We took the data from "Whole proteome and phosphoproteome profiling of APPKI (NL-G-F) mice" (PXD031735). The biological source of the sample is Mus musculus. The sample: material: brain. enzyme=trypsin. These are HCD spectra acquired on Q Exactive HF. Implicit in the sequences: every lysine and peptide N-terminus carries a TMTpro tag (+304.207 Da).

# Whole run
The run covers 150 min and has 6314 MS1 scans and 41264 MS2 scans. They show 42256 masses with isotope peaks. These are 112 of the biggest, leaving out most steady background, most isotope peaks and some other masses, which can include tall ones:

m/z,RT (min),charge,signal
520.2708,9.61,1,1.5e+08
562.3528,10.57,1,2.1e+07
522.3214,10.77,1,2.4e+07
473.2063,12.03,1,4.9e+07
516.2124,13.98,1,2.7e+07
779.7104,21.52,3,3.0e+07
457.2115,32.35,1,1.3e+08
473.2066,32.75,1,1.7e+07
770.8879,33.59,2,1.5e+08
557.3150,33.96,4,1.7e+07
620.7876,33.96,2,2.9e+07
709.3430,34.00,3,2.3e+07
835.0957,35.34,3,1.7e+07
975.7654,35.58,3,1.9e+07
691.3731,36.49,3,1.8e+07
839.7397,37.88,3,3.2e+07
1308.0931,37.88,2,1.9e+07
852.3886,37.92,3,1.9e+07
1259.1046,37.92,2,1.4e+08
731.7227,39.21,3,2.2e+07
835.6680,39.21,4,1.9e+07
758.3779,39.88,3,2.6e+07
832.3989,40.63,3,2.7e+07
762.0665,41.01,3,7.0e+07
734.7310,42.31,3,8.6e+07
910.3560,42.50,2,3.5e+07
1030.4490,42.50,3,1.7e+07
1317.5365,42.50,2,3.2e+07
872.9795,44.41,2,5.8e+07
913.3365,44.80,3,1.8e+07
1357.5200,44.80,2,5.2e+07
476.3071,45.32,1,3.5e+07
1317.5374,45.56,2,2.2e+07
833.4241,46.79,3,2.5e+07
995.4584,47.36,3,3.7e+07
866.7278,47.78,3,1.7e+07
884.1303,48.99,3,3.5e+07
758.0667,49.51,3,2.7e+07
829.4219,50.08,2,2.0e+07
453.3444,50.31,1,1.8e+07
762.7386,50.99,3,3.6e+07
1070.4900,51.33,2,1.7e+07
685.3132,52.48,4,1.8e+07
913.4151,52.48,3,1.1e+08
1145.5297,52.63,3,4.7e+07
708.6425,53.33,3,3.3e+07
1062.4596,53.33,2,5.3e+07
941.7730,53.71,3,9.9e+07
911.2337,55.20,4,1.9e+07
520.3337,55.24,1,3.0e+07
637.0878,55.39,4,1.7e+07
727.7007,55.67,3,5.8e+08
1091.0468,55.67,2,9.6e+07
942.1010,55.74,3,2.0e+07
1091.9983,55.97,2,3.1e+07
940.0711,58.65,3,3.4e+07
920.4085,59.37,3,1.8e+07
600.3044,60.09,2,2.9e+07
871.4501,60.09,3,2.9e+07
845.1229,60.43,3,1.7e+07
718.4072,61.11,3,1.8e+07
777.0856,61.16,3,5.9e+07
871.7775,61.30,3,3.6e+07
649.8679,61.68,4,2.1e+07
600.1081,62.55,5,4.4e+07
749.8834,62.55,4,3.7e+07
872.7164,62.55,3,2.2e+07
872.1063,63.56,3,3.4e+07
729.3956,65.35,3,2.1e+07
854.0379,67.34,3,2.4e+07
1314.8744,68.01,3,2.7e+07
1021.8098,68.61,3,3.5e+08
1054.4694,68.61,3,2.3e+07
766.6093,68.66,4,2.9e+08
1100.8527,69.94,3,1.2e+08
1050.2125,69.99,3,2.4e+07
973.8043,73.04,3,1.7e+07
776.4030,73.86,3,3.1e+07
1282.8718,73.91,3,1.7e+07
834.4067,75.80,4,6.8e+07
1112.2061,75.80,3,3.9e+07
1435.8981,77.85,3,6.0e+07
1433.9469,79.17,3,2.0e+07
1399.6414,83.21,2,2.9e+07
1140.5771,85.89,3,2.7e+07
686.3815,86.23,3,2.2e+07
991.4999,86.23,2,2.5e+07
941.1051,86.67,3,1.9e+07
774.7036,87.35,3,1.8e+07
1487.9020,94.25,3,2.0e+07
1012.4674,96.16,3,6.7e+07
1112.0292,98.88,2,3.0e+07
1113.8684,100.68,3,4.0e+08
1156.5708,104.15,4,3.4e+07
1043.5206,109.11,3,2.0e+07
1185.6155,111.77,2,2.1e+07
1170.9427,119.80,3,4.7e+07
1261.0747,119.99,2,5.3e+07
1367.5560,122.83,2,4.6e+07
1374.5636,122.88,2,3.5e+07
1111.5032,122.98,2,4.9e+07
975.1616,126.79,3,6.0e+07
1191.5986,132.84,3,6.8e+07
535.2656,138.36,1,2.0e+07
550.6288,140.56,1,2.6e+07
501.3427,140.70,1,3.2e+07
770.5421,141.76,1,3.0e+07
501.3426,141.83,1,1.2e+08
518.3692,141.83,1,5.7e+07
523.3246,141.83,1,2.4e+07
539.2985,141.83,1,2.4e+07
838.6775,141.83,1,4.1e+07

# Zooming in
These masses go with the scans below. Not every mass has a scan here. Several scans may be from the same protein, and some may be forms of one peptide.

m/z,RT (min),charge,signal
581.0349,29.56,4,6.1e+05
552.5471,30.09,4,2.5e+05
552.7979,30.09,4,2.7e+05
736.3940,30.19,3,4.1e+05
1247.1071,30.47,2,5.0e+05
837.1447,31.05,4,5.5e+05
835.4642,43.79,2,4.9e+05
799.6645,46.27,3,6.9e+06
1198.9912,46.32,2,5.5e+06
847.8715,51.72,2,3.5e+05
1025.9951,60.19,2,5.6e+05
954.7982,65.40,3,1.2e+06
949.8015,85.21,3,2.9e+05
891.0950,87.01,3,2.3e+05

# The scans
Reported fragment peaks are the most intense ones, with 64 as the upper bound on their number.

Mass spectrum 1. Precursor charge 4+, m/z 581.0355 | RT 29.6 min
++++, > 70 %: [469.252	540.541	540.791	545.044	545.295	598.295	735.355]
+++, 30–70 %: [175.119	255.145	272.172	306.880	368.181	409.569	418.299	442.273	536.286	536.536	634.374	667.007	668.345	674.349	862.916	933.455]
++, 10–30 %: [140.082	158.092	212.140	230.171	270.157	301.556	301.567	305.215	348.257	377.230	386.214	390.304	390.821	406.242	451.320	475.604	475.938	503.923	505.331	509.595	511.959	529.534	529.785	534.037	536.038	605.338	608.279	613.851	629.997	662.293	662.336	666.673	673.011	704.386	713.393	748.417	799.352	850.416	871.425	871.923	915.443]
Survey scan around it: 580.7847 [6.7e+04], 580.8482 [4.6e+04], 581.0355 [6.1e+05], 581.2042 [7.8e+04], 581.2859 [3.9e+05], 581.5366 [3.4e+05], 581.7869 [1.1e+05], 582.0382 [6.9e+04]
Rank 1: ISENPRRS[Phospho]PTHEM[Oxidation]NPR - medium; else ISENPRRSPT[Phospho]HEM[Oxidation]NPR - very low
Too few site-determining ions to place the modification firmly.
From: Opalin (Opalin, Q7M750)
Fragment ions, taking the likeliest candidate: y1 = 175.119, y2 = 272.172, y3 = 386.214, y5 = 662.293, y6 = 799.352, b1 = 418.299, b2 = 505.331, b3 = 634.374, b4 = 748.417, y1-NH3 = 158.092, y2-NH3 = 255.145, y4-CH4SO = 469.252, y5-CH4SO = 598.295, y6-CH4SO = 735.355, y8-CH4SO = 933.455, b8-H3PO4 2+ = 613.851, a1 = 390.304, tag ion = 305.215

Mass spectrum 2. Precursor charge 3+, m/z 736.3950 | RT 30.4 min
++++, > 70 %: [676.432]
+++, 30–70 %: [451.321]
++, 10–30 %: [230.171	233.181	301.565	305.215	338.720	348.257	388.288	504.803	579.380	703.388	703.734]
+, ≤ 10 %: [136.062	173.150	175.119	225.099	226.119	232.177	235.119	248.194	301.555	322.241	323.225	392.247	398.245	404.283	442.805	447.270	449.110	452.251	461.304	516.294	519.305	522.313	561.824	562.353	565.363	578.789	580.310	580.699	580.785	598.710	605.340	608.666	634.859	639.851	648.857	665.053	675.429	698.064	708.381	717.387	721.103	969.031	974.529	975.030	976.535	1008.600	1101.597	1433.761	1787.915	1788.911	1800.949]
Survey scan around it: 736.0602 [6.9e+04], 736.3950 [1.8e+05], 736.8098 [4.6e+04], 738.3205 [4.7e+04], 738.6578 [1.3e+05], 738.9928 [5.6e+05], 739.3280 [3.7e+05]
Rank 1: SKS[Phospho]DNSSHPQK - fairly high; else S[Phospho]KSDNSSHPQK - very low
Too few site-determining ions to place the modification firmly.
From: Sphingosine 1-phosphate receptor 1 (S1pr1, O08530)
Fragment ions, taking the likeliest candidate: y1 = 451.321, y2 = 579.380, y3 = 676.432, y3 2+ = 338.720, y7 = 1101.597, b1 = 392.247, y2-NH3 = 562.353, b3-NH3 = 974.529, b4-H3PO4 = 1008.600, b4-H3PO4 2+ = 504.803, b5-H3PO4 2+ = 561.824, b6-H3PO4 2+ = 605.340, b7-H3PO4 2+ = 648.857, b8-H3PO4 = 1433.761, b8-H3PO4 2+ = 717.387, prec-H3PO4 3+ = 703.734, internal SH = 225.099, internal PQ = 226.119, internal HP = 235.119, tag ion = 305.215

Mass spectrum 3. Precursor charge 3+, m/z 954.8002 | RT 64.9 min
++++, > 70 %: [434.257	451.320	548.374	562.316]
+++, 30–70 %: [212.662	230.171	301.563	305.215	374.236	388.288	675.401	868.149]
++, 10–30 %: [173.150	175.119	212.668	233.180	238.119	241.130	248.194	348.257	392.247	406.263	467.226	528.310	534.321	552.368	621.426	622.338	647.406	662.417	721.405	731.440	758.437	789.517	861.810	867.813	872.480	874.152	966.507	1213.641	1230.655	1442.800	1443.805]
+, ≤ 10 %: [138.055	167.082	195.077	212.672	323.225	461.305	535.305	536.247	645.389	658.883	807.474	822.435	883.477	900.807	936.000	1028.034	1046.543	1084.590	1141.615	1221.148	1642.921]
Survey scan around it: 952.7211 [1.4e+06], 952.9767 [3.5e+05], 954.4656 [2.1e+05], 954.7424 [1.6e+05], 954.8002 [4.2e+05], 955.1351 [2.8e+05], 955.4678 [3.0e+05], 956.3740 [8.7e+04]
Rank 1: EQLM[Oxidation]NS[Phospho]SLGSGTASLRS[Phospho]NPK with an M+1 precursor - low; else EQLM[Oxidation]NSS[Phospho]LGSGTASLRS[Phospho]NPK with an M+1 precursor - very low; else EQLM[Oxidation]NSSLGS[Phospho]GTASLRS[Phospho]NPK with an M+1 precursor - very low
Too few site-determining ions to place the modification firmly.
From: Disks large homolog 4 (Dlg4, Q62108), if the peptide is right
Fragment ions, taking the likeliest candidate: y1 = 451.320, y2 = 548.374, y3 = 662.417, b1 = 434.257, b2 = 562.316, b3 = 675.401, b4 = 822.435, y3-NH3 = 645.389, y4-H3PO4 = 731.440, y10-H3PO4 2+ = 658.883, b4-CH4SO = 758.437, b5-CH4SO = 872.480, a1 = 406.263, a2 = 534.321, a3 = 647.406, tag ion = 305.215

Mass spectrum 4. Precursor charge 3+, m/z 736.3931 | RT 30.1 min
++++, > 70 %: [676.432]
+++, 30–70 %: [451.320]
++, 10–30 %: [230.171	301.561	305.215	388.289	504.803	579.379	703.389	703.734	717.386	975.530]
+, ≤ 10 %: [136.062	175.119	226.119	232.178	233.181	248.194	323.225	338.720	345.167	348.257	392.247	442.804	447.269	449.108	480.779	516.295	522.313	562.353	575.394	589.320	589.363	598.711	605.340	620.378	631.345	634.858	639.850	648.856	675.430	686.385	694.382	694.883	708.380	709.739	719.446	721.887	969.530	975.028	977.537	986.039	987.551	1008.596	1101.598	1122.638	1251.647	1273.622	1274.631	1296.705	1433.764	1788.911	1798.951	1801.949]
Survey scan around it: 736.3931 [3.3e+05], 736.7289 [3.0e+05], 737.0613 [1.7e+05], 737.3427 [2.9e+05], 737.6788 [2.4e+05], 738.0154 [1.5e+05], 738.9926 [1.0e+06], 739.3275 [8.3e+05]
The same precursor as scan 2 and at about the same time. Shared peaks include that scan's b1, y1, y2, y3, y3 2+ and y7.
Rank 1: SKS[Phospho]DNSSHPQK - fairly high
From: Sphingosine 1-phosphate receptor 1 (S1pr1, O08530)
Fragment ions: y1 = 451.320, y2 = 579.379, y3 = 676.432, y3 2+ = 338.720, y6 = 987.551, y7 = 1101.598, b1 = 392.247, y2-NH3 = 562.353, b4-H3PO4 = 1008.596, b4-H3PO4 2+ = 504.803, b5-H3PO4 = 1122.638, b6-H3PO4 2+ = 605.340, b7-H3PO4 = 1296.705, b7-H3PO4 2+ = 648.856, b8-H3PO4 = 1433.764, b8-H3PO4 2+ = 717.386, prec-H3PO4 3+ = 703.734, internal PQ = 226.119, tag ion = 305.215

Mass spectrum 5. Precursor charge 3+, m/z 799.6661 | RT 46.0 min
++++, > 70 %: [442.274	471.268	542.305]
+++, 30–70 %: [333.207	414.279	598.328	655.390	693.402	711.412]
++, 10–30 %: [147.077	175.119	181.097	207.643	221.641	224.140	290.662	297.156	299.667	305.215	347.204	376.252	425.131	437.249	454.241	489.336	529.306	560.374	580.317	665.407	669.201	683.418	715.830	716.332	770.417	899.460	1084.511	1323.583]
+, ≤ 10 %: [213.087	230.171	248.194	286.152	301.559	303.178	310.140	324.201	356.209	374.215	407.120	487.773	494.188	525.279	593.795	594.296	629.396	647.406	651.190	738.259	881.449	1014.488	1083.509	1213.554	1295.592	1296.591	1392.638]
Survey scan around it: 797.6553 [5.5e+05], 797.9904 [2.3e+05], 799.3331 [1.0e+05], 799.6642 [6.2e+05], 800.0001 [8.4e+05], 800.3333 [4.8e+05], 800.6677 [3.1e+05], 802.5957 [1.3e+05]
Rank 1: HSS[Phospho]LPT[Phospho]ES[Phospho]DEDIAPAQR - high
From: AP-3 complex subunit delta-1 (Ap3d1, O54774)
Fragment ions: y1 = 175.119, y2 = 303.178, y3 = 374.215, y4 = 471.268, y5 = 542.305, y6 = 655.390, y7 = 770.417, y8 = 899.460, y9 = 1014.488, b1 = 442.274, b1 2+ = 221.641, b2 = 529.306, y2-NH3 = 286.152, y4-NH3 = 454.241, y5-NH3 = 525.279, y8-H2O = 881.449, y10-H3PO4 = 1083.509, b3-H3PO4 = 598.328, b3-H3PO4 2+ = 299.667, b4-H3PO4 = 711.412, b4-H3PO4 2+ = 356.209, a1 = 414.279, internal PAQ = 297.156, tag ion = 305.215, y10-H3PO4 iso1 = 1084.511

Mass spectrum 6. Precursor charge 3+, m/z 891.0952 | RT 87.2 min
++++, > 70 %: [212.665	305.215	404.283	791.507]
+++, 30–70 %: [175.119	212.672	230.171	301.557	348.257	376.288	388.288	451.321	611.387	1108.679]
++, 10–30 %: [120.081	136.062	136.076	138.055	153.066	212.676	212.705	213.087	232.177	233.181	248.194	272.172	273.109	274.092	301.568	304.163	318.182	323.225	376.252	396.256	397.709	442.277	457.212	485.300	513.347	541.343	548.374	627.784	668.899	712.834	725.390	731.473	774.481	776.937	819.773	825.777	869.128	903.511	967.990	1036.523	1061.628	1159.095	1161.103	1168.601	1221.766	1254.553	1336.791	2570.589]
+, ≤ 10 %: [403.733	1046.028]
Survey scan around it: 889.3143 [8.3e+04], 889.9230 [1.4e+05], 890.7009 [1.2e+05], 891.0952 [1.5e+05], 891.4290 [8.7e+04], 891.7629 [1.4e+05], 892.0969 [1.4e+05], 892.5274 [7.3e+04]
Rank 1: VHS[Phospho]DS[Phospho]ETDDIGFIPSKR - fairly high
From: Disks large homolog 4 (Dlg4, Q62108)
Fragment ions: y1 = 175.119, y4 = 791.507, y4 2+ = 396.256, y7 = 1108.679, y8 = 1221.766, y8 2+ = 611.387, y9 = 1336.791, y9 2+ = 668.899, y11 2+ = 776.937, b1 = 404.283, b2 = 541.343, y4-NH3 = 774.481, b4-H3PO4 = 725.390, a1 = 376.288, a2 = 513.347, internal IGF = 318.182, immonium F = 120.081, tag ion = 305.215

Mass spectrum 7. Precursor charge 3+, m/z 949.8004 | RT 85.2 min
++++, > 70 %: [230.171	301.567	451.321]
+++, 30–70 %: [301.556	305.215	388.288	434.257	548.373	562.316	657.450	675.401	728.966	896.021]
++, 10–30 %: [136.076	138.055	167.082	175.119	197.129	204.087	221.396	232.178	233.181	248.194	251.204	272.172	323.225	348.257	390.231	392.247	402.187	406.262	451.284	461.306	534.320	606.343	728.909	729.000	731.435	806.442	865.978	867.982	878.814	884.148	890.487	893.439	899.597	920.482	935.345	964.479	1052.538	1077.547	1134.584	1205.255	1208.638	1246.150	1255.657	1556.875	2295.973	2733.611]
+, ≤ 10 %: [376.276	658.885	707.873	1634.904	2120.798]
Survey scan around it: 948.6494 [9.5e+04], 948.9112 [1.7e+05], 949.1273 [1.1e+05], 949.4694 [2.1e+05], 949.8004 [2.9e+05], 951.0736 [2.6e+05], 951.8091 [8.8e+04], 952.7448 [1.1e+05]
Rank 1: EQLMNS[Phospho]SLGSGTASLRS[Phospho]NPK with an M+2 precursor - very low; else EQLMNSS[Phospho]LGSGTASLRS[Phospho]NPK with an M+2 precursor - very low; else EQLMNSSLGS[Phospho]GTASLRS[Phospho]NPK with an M+2 precursor - very low
Too few site-determining ions to place the modification firmly.
From: Disks large homolog 4 (Dlg4, Q62108), if the peptide is right
Fragment ions, taking the likeliest candidate: y1 = 451.321, y2 = 548.373, y10 2+ = 707.873, b1 = 434.257, b2 = 562.316, b3 = 675.401, b4 = 806.442, b5 = 920.482, y4-H3PO4 = 731.435, y10-H3PO4 2+ = 658.885, a1 = 406.262, a2 = 534.320, tag ion = 305.215

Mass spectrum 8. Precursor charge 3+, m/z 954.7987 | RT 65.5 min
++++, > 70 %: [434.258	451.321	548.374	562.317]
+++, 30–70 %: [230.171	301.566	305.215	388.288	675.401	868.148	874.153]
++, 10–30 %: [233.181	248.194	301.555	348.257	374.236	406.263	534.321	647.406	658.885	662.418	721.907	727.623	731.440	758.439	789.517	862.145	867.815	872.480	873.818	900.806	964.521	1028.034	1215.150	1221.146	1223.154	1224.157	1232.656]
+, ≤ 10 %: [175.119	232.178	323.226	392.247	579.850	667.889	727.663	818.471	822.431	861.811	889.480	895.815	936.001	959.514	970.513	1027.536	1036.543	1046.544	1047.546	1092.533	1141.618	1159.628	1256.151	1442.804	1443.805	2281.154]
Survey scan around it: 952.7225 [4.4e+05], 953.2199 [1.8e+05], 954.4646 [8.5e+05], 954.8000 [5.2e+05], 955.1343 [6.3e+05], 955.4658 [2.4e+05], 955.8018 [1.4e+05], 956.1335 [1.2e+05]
Rank 1: EQLM[Oxidation]NS[Phospho]SLGSGTASLRS[Phospho]NPK with an M+1 precursor - low; else EQLM[Oxidation]NSS[Phospho]LGSGTASLRS[Phospho]NPK with an M+1 precursor - very low; else EQLM[Oxidation]NSSLGS[Phospho]GTASLRS[Phospho]NPK with an M+1 precursor - very low; else EQLM[Oxidation]NS[Phospho]SLGSGTAS[Phospho]LRSNPK with an M+1 precursor - very low
Too few site-determining ions to place the modification firmly.
From: Disks large homolog 4 (Dlg4, Q62108)
Fragment ions, taking the likeliest candidate: y1 = 451.321, y2 = 548.374, y3 = 662.418, b1 = 434.258, b2 = 562.317, b3 = 675.401, b4 = 822.431, y4-H3PO4 = 731.440, y8-H3PO4 2+ = 579.850, y10-H3PO4 2+ = 658.885, b4-CH4SO = 758.439, b5-CH4SO = 872.480, b7-H3PO4 = 1092.533, a1 = 406.263, a2 = 534.321, a3 = 647.406, tag ion = 305.215

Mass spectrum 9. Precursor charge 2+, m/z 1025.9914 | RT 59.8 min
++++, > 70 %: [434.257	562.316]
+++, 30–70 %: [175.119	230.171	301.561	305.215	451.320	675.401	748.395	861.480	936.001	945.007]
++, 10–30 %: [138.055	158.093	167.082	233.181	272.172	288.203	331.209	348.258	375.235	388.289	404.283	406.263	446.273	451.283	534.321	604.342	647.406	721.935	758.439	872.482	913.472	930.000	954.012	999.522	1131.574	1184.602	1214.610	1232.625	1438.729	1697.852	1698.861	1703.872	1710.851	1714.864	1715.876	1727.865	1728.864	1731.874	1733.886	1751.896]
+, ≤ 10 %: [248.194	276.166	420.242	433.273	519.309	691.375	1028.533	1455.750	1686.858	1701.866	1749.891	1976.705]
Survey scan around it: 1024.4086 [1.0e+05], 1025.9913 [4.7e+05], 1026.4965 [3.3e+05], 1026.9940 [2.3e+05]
Rank 1: EQLM[Oxidation]NS[Phospho]SLGSGTASLR - low; else EQLM[Oxidation]NSS[Phospho]LGSGTASLR - low
Too few site-determining ions to place the modification firmly.
From: Disks large homolog 4 (Dlg4, Q62108)
Fragment ions, taking the likeliest candidate: y1 = 175.119, y2 = 288.203, y3 = 375.235, y4 = 446.273, y6 = 604.342, y7 = 691.375, y8 = 748.395, y9 = 861.480, b1 = 434.257, b2 = 562.316, b3 = 675.401, y1-NH3 = 158.093, y12-H3PO4 = 1131.574, b4-CH4SO = 758.439, b5-CH4SO = 872.482, a1 = 406.263, a2 = 534.321, a3 = 647.406, tag ion = 305.215

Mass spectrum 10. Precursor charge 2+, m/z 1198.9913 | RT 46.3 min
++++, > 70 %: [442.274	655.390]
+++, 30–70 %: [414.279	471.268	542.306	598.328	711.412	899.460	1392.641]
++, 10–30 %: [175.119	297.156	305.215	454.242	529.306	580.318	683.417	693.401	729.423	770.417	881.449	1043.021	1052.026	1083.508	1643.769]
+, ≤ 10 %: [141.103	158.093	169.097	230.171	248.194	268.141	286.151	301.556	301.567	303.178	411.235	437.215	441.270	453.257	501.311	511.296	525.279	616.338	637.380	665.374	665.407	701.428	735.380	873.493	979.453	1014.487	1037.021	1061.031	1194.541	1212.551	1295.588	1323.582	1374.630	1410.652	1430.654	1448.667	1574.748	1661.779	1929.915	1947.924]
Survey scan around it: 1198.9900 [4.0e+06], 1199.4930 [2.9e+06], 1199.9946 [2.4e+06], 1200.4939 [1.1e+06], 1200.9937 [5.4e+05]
The same neutral mass as scan 5, at another charge and at about the same time. The peaks in common include that scan's y1, y2, y4, y5, y6, y7, y8 and y9.
Rank 1: HSS[Phospho]LPT[Phospho]ES[Phospho]DEDIAPAQR - fairly high
From: AP-3 complex subunit delta-1 (Ap3d1, O54774)
Fragment ions: y1 = 175.119, y2 = 303.178, y4 = 471.268, y5 = 542.306, y6 = 655.390, y7 = 770.417, y8 = 899.460, y9 = 1014.487, b1 = 442.274, b2 = 529.306, y1-NH3 = 158.093, y2-NH3 = 286.151, y4-H2O = 453.257, y4-NH3 = 454.242, y5-NH3 = 525.279, y8-H2O = 881.449, y10-H3PO4 = 1083.508, y11-H3PO4 = 1212.551, b2-H2O = 511.296, b3-H3PO4 = 598.328, b4-H3PO4 = 711.412, a1 = 414.279, a2 = 501.311, internal AP-CO = 141.103, internal AP = 169.097, internal PAQ = 297.156, tag ion = 305.215

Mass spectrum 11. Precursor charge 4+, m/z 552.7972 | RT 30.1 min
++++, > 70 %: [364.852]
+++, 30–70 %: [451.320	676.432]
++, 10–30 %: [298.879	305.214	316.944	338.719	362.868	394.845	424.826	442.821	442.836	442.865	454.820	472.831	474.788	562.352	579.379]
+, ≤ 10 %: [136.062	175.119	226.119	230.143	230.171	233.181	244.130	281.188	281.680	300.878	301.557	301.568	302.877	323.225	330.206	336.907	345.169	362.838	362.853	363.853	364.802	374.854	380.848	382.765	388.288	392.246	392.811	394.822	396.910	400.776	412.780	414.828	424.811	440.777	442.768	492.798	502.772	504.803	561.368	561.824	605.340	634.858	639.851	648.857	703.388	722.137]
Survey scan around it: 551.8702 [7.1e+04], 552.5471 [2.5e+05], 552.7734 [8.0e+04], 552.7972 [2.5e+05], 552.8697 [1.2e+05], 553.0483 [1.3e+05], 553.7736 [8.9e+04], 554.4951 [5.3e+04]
Rank 1: SKS[Phospho]DNSSHPQK with an M+1 precursor - medium
From: Sphingosine 1-phosphate receptor 1 (S1pr1, O08530), if the peptide is right
Fragment ions: y1 = 451.320, y2 = 579.379, y3 = 676.432, y3 2+ = 338.719, b1 = 392.246, b2 2+ = 412.780, y2-H2O = 561.368, y2-NH3 = 562.352, y2-NH3 2+ = 281.680, y3-NH3 2+ = 330.206, b4-H3PO4 2+ = 504.803, b5-H3PO4 2+ = 561.824, b6-H3PO4 2+ = 605.340, b7-H3PO4 2+ = 648.857, tag ion = 305.214

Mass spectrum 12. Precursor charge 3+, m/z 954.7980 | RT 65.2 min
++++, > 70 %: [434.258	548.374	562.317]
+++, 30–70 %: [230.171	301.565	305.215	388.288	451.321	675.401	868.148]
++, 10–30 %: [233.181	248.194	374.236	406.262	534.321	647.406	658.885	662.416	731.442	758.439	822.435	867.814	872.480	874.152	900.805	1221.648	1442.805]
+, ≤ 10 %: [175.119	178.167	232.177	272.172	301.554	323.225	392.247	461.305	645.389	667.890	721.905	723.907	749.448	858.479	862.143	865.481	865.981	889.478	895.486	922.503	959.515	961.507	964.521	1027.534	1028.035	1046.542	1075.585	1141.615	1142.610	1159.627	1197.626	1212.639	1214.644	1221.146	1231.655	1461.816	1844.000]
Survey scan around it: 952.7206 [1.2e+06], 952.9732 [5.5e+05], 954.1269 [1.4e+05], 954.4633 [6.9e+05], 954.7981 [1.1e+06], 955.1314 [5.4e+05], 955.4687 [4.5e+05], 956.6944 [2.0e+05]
Rank 1: EQLM[Oxidation]NS[Phospho]S[Phospho]LGSGTASLRSNPK with an M+1 precursor - very low; else EQLM[Oxidation]NS[Phospho]SLGSGT[Phospho]ASLRSNPK with an M+1 precursor - very low; else EQLM[Oxidation]NS[Phospho]SLGSGTAS[Phospho]LRSNPK with an M+1 precursor - very low; else EQLM[Oxidation]NSS[Phospho]LGSGT[Phospho]ASLRSNPK with an M+1 precursor - very low
Too few site-determining ions to place the modification firmly.
From: Disks large homolog 4 (Dlg4, Q62108), if the peptide is right
Fragment ions, taking the likeliest candidate: y1 = 451.321, y2 = 548.374, y3 = 662.416, y4 = 749.448, y10 2+ = 667.890, b1 = 434.258, b2 = 562.317, b3 = 675.401, b4 = 822.435, y3-NH3 = 645.389, y4-H2O = 731.442, y10-H2O 2+ = 658.885, b4-CH4SO = 758.439, b5-CH4SO = 872.480, a1 = 406.262, a2 = 534.321, a3 = 647.406, tag ion = 305.215

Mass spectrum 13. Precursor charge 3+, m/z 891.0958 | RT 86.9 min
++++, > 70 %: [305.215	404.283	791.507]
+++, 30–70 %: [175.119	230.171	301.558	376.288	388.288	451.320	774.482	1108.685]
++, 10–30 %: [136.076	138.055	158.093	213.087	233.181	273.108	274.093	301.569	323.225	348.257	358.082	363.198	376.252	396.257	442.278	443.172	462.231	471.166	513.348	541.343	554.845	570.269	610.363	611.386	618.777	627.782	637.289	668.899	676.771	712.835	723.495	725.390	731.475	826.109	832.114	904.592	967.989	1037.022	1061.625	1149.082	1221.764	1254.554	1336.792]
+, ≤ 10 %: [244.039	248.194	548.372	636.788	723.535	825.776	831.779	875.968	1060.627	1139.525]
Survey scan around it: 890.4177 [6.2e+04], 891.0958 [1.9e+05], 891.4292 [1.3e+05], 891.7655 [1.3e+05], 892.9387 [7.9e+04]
The same precursor as scan 6 and at about the same time. Shared peaks include that scan's y1, y4, y4 2+, y7, y8, y8 2+, y9 and y9 2+.
Rank 1: VHS[Phospho]DS[Phospho]ETDDIGFIPSKR - medium; else VHS[Phospho]DSET[Phospho]DDIGFIPSKR - very low
Too few site-determining ions to place the modification firmly.
From: Disks large homolog 4 (Dlg4, Q62108)
Fragment ions, taking the likeliest candidate: y1 = 175.119, y4 = 791.507, y4 2+ = 396.257, y5 = 904.592, y7 = 1108.685, y7 2+ = 554.845, y8 = 1221.764, y8 2+ = 611.386, y9 = 1336.792, y9 2+ = 668.899, b1 = 404.283, b2 = 541.343, y1-NH3 = 158.093, y4-NH3 = 774.482, y13-H3PO4 2+ = 875.968, b3-H3PO4 = 610.363, b4-H3PO4 = 725.390, b4-H3PO4 2+ = 363.198, b9-H3PO4 2+ = 676.771, a1 = 376.288, a2 = 513.348, tag ion = 305.215

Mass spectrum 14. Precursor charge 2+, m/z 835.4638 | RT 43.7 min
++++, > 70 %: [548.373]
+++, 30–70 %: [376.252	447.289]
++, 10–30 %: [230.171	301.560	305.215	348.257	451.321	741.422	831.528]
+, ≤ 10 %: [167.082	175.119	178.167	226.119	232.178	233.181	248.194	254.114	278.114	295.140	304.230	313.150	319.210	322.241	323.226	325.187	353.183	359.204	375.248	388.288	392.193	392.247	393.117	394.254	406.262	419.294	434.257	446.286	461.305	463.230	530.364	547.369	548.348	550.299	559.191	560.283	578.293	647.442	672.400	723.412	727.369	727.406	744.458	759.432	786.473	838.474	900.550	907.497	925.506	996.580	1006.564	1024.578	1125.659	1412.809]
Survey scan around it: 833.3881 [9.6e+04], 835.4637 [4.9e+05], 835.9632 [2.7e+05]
Rank 1: AAPQS[Phospho]PSVPK - high
From: Nuclear pore complex protein Nup155 (Nup155, Q99P88)
Fragment ions: y1 = 451.321, y2 = 548.373, y3 = 647.442, y5 = 831.528, b1 = 376.252, b2 = 447.289, b4 = 672.400, y2-H2O = 530.364, y6-H3PO4 = 900.550, y8-H3PO4 = 1125.659, b5-H3PO4 = 741.422, b6-H3PO4 = 838.474, b7-H3PO4 = 925.506, b8-H3PO4 = 1024.578, a1 = 348.257, a2 = 419.294, prec-H3PO4 2+ = 786.473, internal PQ = 226.119, internal PQS[Phospho] = 393.117, tag ion = 305.215

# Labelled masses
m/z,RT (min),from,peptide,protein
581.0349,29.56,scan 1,ISENPRRS[Phospho]PTHEM[Oxidation]NPR (site uncertain),Opalin
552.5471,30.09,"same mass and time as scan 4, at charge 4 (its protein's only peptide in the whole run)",SKS[Phospho]DNSSHPQK,S1pr1 (rests on one peptide)
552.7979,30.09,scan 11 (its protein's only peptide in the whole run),SKS[Phospho]DNSSHPQK with an M+1 precursor (uncertain),"S1pr1, if the peptide is right (rests on one peptide)"
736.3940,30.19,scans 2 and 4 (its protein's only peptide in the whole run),SKS[Phospho]DNSSHPQK,S1pr1 (rests on one peptide)
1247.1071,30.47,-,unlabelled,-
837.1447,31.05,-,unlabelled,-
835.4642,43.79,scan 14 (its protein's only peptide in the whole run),AAPQS[Phospho]PSVPK,Nup155 (rests on one peptide)
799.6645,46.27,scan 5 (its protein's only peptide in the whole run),HSS[Phospho]LPT[Phospho]ES[Phospho]DEDIAPAQR,Ap3d1 (rests on one peptide)
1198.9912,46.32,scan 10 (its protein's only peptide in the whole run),HSS[Phospho]LPT[Phospho]ES[Phospho]DEDIAPAQR,Ap3d1 (rests on one peptide)
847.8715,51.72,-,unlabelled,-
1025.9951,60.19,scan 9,EQLM[Oxidation]NS[Phospho]SLGSGTASLR (site uncertain),Dlg4
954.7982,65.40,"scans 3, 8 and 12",EQLM[Oxidation]NS[Phospho]SLGSGTASLRS[Phospho]NPK with an M+1 precursor (site uncertain),Dlg4
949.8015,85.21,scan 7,EQLMNS[Phospho]SLGSGTASLRS[Phospho]NPK with an M+2 precursor (only a guess),"Dlg4, if the peptide is right"
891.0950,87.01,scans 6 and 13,VHS[Phospho]DS[Phospho]ETDDIGFIPSKR,Dlg4

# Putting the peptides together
- Scans 6, 8, 9 and 13: 3 peptides of Disks large homolog 4 (Dlg4, Q62108). These scans cover residues 409-428 and 476-492 of its 724 residues. Scans 3, 7 and 12 may belong here too.